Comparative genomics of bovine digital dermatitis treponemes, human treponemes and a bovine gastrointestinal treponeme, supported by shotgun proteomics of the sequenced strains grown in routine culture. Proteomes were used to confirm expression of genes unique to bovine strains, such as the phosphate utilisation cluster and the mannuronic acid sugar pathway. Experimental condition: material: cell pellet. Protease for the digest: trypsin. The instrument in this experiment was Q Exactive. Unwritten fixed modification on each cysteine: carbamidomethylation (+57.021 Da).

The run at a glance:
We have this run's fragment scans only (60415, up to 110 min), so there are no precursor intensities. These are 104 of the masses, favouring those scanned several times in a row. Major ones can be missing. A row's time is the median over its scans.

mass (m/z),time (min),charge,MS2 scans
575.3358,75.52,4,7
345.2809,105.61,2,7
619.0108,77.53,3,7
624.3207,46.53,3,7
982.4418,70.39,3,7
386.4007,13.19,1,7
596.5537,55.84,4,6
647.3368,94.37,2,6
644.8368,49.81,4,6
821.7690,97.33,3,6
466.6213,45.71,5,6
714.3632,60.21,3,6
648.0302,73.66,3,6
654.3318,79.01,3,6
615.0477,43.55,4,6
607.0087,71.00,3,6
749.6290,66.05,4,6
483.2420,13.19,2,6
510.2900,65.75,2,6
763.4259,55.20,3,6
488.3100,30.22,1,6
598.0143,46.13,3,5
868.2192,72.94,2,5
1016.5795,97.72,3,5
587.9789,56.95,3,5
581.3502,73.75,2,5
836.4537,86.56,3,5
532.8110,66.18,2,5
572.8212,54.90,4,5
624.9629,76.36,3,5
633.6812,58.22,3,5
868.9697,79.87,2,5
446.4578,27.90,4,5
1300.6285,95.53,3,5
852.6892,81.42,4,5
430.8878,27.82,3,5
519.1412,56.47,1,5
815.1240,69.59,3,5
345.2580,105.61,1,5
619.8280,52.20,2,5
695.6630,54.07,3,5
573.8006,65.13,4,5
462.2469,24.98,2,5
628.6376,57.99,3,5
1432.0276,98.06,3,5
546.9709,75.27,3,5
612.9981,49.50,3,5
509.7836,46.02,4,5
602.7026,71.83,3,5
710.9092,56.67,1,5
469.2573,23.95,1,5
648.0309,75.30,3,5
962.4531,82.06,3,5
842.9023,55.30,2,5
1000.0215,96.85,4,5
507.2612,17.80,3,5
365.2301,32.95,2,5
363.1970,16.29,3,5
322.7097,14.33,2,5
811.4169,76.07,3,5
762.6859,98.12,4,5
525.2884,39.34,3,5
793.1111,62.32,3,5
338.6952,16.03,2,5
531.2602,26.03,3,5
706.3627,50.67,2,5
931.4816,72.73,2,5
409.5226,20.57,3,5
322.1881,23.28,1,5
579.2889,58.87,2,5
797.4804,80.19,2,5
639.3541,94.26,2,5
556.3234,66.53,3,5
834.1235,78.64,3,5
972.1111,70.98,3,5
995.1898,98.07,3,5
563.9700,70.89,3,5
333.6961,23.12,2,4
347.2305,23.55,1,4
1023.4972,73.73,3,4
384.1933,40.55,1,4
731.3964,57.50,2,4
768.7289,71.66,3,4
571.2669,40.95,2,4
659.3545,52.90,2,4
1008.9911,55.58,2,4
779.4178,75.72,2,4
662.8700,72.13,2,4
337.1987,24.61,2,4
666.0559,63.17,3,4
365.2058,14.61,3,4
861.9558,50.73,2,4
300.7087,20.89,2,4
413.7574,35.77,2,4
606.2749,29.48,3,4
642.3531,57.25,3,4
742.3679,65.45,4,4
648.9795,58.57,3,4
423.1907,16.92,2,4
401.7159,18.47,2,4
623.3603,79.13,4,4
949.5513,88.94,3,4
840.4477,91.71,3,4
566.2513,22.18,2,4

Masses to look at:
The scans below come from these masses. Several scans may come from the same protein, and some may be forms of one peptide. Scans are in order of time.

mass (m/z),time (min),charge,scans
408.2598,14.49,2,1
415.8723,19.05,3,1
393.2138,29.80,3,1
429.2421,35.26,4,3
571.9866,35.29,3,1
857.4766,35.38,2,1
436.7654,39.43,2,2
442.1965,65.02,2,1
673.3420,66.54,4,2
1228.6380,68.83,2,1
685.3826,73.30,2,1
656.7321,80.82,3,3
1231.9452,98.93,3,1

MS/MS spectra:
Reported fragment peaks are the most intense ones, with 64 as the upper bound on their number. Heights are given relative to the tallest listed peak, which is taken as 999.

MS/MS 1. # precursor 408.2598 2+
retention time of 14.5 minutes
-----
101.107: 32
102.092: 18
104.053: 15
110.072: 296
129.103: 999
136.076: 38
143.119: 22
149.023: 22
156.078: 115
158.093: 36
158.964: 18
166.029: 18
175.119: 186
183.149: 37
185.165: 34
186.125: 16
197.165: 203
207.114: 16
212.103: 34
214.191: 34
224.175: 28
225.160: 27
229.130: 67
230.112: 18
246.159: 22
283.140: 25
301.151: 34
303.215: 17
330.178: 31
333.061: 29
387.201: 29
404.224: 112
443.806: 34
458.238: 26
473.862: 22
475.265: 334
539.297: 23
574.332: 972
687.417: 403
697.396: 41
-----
Potential peptides:
1. KIVAGTAR [very high, 99%]
From: Large ribosomal subunit protein uL11 (rplK, A0A0B7GUF1, Treponema phagedenis)
Labelled peaks: a1+ 101.107, y1-NH3+ 158.093, y1+ 175.119, a2+ 214.191, b2-H2O+ 224.175, b2-NH3+ 225.160, y2-NH3+ 229.130, y2+ 246.159, internal AGTA 301.151, y3-NH3+ 330.178, y4-NH3+ 387.201, y4+ 404.224, y5-NH3+ 458.238, y5+ 475.265, y6+ 574.332, y7+ 687.417

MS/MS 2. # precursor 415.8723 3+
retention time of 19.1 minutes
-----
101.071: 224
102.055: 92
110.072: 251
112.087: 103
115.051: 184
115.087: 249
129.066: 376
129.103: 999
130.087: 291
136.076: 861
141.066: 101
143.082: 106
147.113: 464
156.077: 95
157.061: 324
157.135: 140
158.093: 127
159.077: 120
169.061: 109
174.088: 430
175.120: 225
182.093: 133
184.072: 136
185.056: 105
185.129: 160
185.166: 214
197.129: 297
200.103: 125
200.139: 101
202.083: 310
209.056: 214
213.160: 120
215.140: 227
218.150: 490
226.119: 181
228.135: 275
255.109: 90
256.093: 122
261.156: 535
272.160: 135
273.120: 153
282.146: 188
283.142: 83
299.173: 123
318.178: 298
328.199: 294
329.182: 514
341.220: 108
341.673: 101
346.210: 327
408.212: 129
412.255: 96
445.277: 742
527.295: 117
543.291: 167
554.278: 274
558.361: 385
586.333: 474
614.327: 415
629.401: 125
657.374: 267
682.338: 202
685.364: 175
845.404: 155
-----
Potential peptides:
1. AISEYGAHNQR [very high, 98%]
From: GTP cyclohydrolase FolE2 (folE2, A0A1H9EJ95, Treponema bryantii)
Labelled peaks: immonium Q 101.071, immonium E 102.055, immonium H 110.072, immonium R-NH3 112.087, immonium Y 136.076, a2+ 157.135, y1-NH3+ 158.093, y1+ 175.120, b2+ 185.129, b3+ 272.160, y6++ 341.673, y4+ 554.278, y6+ 682.338, y7+ 845.404
Another precursor seems to contribute: NSALVQAK, 2+, precursor 415.74. Ions: y1+ 147.113, b2+ 202.083, y2+ 218.150, b3+ 273.120, y3+ 346.210, y4+ 445.277, y5+ 558.361, y6+ 629.401

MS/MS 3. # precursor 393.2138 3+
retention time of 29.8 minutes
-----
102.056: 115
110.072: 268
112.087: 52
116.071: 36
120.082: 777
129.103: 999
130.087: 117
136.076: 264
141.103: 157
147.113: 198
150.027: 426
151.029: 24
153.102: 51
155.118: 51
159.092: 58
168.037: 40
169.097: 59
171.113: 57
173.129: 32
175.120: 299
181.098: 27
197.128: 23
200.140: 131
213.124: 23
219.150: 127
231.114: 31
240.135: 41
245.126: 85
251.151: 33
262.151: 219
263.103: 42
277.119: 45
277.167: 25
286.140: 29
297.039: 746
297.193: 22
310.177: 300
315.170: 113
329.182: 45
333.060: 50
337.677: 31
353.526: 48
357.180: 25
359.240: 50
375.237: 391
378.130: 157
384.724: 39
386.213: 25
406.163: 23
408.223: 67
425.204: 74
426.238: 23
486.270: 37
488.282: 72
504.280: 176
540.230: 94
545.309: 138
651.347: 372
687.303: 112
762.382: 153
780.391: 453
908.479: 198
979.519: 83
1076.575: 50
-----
Potential peptides:
1. TPAKEFELSR [very high, 99%]
From: mannose-6-phosphate isomerase (manA, A0AAE6M811, Treponema phagedenis)
Labelled peaks: immonium E 102.056, immonium R-NH3 112.087, immonium F 120.082, a2+ 171.113, y1+ 175.120, b2-H2O+ 181.098, y2-NH3+ 245.126, y2+ 262.151, internal PAK 297.193, internal AKE 329.182, b6++ 337.677, y3+ 375.237, internal EFE 406.163, internal PAKE 426.238, y4-H2O+ 486.270, y4+ 504.280, y5+ 651.347, y6-H2O+ 762.382, y6+ 780.391, y7+ 908.479, y8+ 979.519, y9+ 1076.575

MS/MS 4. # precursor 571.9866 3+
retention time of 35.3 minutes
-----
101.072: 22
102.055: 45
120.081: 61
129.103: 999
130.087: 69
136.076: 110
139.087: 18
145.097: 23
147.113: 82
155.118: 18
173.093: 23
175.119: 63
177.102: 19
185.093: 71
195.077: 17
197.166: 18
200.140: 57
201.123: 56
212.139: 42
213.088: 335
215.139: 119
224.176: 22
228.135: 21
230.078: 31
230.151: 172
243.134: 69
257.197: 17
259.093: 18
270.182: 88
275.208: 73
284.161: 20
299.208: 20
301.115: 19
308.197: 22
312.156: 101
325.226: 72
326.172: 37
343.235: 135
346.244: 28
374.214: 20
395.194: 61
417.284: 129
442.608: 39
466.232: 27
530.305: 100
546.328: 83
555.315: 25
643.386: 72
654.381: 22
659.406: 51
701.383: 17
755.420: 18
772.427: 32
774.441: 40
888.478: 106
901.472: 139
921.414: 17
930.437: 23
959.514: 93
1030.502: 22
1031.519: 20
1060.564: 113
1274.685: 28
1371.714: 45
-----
Potential peptides:
1. TKLPDVTANDLEAAKK [very high, 99%]
From: Large ribosomal subunit protein uL11 (rplK, A0A0B7GUF1, Treponema phagedenis)
Labelled peaks: immonium E 102.055, y1-H2O+ 129.103, y1-NH3+ 130.087, y1+ 147.113, b2-H2O+ 212.139, b2+ 230.151, y2-H2O+ 257.197, y2+ 275.208, internal AND 301.115, internal PDV 312.156, b3-H2O+ 325.226, internal LPD 326.172, b3+ 343.235, y3+ 346.244, y4+ 417.284, y5+ 546.328, b5+ 555.315, b6+ 654.381, y6+ 659.406, b7+ 755.420, y7+ 774.441, y8+ 888.478, y9+ 959.514, y10+ 1060.564, y13+ 1371.714

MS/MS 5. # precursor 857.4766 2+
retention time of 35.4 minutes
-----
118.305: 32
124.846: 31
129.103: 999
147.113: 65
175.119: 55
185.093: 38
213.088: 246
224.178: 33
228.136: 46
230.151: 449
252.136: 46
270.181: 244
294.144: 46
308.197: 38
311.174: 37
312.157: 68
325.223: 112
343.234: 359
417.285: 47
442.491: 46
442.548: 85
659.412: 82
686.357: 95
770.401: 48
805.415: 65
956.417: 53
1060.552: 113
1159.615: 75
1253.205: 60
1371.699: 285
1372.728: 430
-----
Same neutral mass as scan 4, at another charge and at about the same time. Shared peaks include that scan's b2+, b3+, y1+, y4+, y6+, y10+ and y13+.
Potential peptides:
1. TKLPDVTANDLEAAKK [high, 90%]
From: Large ribosomal subunit protein uL11 (rplK, A0A0B7GUF1, Treponema phagedenis)
Labelled peaks: y1-H2O+ 129.103, y1+ 147.113, b2+ 230.151, internal PDV 312.157, b3-H2O+ 325.223, b3+ 343.234, y4+ 417.285, y6+ 659.412, y13++ 686.357, y10+ 1060.552, y11+ 1159.615, y13+ 1371.699

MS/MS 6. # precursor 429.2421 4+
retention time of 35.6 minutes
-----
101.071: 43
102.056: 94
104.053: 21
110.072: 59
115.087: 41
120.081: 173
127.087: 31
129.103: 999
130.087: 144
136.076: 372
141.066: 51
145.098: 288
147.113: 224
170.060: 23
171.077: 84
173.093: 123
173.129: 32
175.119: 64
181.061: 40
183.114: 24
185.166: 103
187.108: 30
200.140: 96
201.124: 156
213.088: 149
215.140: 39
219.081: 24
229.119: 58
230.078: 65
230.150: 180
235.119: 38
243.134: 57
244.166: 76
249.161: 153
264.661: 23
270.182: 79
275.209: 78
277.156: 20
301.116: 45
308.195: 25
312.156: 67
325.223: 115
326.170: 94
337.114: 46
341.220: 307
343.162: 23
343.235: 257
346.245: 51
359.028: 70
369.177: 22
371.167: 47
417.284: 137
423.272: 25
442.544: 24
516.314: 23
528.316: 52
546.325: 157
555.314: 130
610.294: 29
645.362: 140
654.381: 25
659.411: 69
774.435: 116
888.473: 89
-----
Same neutral mass as scan 5, in a different charge state and at about the same time. The peaks in common include that scan's b2+, b3+, y1+, y4+ and y6+.
Potential peptides:
1. TKLPDVTANDLEAAKK [very high, 99%]
From: Large ribosomal subunit protein uL11 (rplK, A0A0B7GUF1, Treponema phagedenis)
Labelled peaks: immonium E 102.056, y1-H2O+ 129.103, y1-NH3+ 130.087, y1+ 147.113, b2+ 230.150, y5-H2O++ 264.661, y2+ 275.209, internal AND 301.116, internal PDV 312.156, b3-H2O+ 325.223, internal LPD 326.170, internal NDL 343.162, b3+ 343.235, y3+ 346.245, y4+ 417.284, y5-H2O+ 528.316, y5+ 546.325, b5+ 555.314, b6+ 654.381, y6+ 659.411, y7+ 774.435, y8+ 888.473

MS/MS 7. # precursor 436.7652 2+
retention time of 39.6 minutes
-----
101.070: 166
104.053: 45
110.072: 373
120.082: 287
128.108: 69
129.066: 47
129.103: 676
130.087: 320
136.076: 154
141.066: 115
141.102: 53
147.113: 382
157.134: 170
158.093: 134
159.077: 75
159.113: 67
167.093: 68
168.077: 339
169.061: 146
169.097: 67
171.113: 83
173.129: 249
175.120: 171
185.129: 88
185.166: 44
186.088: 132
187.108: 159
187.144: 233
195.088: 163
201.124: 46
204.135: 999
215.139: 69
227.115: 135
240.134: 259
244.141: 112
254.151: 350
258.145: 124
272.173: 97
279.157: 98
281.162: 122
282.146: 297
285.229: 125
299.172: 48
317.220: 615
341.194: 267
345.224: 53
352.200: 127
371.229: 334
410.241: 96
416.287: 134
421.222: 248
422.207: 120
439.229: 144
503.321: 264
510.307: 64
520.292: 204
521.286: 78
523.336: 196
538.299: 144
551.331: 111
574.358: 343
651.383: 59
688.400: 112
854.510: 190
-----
Potential peptides:
1. QGIASVLGK [very high, 99%]
From: mannose-6-phosphate isomerase (manA, A0AAE6M811, Treponema phagedenis)
Labelled peaks: a1+ 101.070, y1-H2O+ 129.103, y1-NH3+ 130.087, internal AS-H2O 141.066, y1+ 147.113, internal IA-CO 157.134, a2+ 158.093, internal AS 159.077, b2-H2O+ 168.077, b2-NH3+ 169.061, internal GI 171.113, internal IA 185.129, b2+ 186.088, y2-NH3+ 187.108, y2+ 204.135, internal ASV-H2O 240.134, internal ASV 258.145, b3-H2O+ 281.162, b3-NH3+ 282.146, b3+ 299.172, y3+ 317.220, b4-H2O+ 352.200, internal IASV 371.229, y4+ 416.287, b5-H2O+ 439.229, y5+ 503.321, b6-H2O+ 538.299, y6+ 574.358, b7-H2O+ 651.383

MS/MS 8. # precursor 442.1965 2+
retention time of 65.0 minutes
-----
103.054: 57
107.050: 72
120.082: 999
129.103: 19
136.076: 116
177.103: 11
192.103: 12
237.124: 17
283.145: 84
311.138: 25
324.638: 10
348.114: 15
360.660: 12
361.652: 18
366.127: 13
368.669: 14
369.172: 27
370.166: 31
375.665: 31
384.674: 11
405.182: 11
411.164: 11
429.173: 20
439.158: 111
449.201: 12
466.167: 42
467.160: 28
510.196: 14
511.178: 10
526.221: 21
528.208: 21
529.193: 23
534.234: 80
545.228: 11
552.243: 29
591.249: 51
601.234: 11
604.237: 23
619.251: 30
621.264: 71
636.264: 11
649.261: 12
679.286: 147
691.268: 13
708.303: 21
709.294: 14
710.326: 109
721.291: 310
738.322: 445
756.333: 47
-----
Potential peptides: unknown

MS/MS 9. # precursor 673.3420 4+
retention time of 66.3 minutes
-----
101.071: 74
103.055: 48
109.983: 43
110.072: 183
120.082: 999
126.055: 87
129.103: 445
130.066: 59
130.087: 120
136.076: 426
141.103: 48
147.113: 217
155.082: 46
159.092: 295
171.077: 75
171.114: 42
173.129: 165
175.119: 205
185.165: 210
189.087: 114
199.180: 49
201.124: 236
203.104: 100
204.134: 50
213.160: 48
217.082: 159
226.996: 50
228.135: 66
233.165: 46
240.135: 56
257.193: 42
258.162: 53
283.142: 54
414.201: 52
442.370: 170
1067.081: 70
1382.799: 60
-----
Potential peptides: unassigned

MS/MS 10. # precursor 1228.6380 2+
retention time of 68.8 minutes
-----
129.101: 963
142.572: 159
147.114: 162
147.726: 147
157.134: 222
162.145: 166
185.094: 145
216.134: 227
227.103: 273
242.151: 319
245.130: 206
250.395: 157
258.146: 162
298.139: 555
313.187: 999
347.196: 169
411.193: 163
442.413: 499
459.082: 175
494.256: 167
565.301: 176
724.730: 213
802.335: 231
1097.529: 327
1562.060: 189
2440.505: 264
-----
Potential peptides: unassigned

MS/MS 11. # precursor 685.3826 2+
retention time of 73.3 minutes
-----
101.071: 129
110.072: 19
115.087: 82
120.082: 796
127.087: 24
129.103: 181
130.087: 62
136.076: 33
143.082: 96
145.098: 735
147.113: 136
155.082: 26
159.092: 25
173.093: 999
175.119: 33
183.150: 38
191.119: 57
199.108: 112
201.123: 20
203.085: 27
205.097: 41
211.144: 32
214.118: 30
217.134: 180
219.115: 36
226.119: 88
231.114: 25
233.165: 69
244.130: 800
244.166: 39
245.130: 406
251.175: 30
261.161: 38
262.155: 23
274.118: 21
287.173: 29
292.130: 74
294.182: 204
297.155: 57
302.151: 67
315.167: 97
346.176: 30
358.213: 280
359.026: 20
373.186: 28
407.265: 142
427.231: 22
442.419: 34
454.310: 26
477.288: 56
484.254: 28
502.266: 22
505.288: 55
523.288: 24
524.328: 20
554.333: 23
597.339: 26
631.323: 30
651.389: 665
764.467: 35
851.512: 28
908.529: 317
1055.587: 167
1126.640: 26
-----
Potential peptides:
1. TAAAFGSLPFLFK [very high, 99%]
From: mannose-6-phosphate isomerase (manA, A0AAE6M811, Treponema phagedenis)
Labelled peaks: internal AA-CO 115.087, immonium F 120.082, y1-H2O+ 129.103, y1-NH3+ 130.087, internal AA 143.082, a2+ 145.098, y1+ 147.113, b2-H2O+ 155.082, b2+ 173.093, internal LP-CO 183.150, internal AF-CO 191.119, internal SL 201.123, internal FG 205.097, internal LP 211.144, internal AAA 214.118, internal PF-CO 217.134, internal AF 219.115, b3-H2O+ 226.119, internal FL-CO 233.165, b3+ 244.130, internal PF 245.130, internal FL 261.161, internal FGS-H2O 274.118, a4+ 287.173, internal FGS 292.130, y2+ 294.182, b4-H2O+ 297.155, b4+ 315.167, internal LPF 358.213, y3+ 407.265, y4+ 554.333, y5+ 651.389, y6+ 764.467, y7+ 851.512, y8+ 908.529, y9+ 1055.587, y10+ 1126.640

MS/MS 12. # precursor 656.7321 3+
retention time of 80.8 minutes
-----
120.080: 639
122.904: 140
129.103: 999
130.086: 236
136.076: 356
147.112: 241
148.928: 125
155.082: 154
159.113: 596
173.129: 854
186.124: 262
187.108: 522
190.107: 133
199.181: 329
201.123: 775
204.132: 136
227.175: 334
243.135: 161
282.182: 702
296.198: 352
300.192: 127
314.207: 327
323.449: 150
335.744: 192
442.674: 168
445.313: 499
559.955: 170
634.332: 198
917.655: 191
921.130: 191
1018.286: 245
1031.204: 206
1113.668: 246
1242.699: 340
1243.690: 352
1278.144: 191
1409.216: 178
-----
Potential peptides:
1. VSLLSLIEANQELLLGKK [high, 90%]
From: mannose-6-phosphate isomerase (manA, A0AAE6M811, Treponema phagedenis)
Labelled peaks: y1-H2O+ 129.103, y1-NH3+ 130.086, y1+ 147.112, a2+ 159.113, b2+ 187.108, b3-H2O+ 282.182, internal SLL-H2O 296.198, b3+ 300.192, internal SLL 314.207, y4+ 445.313, y10+ 1113.668, y11+ 1242.699

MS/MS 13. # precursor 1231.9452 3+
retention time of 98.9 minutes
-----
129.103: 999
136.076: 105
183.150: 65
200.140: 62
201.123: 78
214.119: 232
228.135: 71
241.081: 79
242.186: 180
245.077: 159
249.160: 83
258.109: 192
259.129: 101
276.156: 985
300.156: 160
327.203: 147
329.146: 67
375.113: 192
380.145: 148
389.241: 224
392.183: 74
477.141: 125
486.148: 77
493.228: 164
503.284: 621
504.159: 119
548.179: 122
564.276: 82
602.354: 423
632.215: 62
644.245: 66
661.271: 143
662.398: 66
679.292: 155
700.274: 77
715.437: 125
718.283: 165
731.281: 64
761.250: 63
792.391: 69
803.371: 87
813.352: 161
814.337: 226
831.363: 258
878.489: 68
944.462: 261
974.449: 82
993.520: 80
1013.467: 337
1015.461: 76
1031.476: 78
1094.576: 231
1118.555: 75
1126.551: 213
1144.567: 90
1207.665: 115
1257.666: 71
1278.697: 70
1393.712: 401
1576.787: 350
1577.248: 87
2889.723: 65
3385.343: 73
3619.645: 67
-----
Potential peptides:
1. IGISCNDAISLIVSGDDEQEAIDALTDYIVNLKE [high, 90%]
From: Phosphocarrier protein HPr (ptsH, A0A0B7GVE2, Treponema phagedenis)
Labelled peaks: immonium Y 136.076, internal NL-CO 200.140, internal IS 201.123, internal VN 214.119, internal NL 228.135, internal LK 242.186, internal DE 245.077, internal EQ 258.109, y2-NH3+ 259.129, y2+ 276.156, internal DAI 300.156, internal IVN 327.203, internal QEA 329.146, internal SGDD 375.113, internal TDY 380.145, y3+ 389.241, internal DYI 392.183, internal SCND 477.141, internal LTDY 493.228, y4+ 503.284, y5+ 602.354, y6+ 715.437, a8+ 803.371, b8-H2O+ 813.352, b8-NH3+ 814.337, b8+ 831.363, y7+ 878.489, b9+ 944.462, y8+ 993.520, b10-H2O+ 1013.467, b10+ 1031.476, y9+ 1094.576, b11-H2O+ 1126.551, b11+ 1144.567, y10+ 1207.665, b12+ 1257.666, y11+ 1278.697, y12+ 1393.712

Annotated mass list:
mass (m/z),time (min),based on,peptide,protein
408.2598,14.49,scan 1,KIVAGTAR,rplK
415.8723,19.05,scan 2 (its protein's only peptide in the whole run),AISEYGAHNQR,folE2 (rests on one peptide)
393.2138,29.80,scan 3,TPAKEFELSR,manA
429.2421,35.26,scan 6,TKLPDVTANDLEAAKK,rplK
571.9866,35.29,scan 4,TKLPDVTANDLEAAKK,rplK
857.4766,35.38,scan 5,TKLPDVTANDLEAAKK,rplK
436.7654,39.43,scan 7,QGIASVLGK,manA
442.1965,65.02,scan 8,unknown,-
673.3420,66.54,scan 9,unknown,-
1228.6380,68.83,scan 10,unknown,-
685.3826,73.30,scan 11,TAAAFGSLPFLFK,manA
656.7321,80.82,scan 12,VSLLSLIEANQELLLGKK,manA
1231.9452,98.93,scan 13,IGISCNDAISLIVSGDDEQEAIDALTDYIVNLKE,ptsH

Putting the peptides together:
- Scans 1, 4, 5 and 6: 2 peptides of Large ribosomal subunit protein uL11 (rplK, A0A0B7GUF1, Treponema phagedenis). These scans cover residues 113-135 of its 143 residues.
- Scans 3, 7, 11 and 12: 4 peptides of mannose-6-phosphate isomerase (manA, A0AAE6M811, Treponema phagedenis). These scans cover residues 20-28, 58-88 and 326-335 of its 403 residues.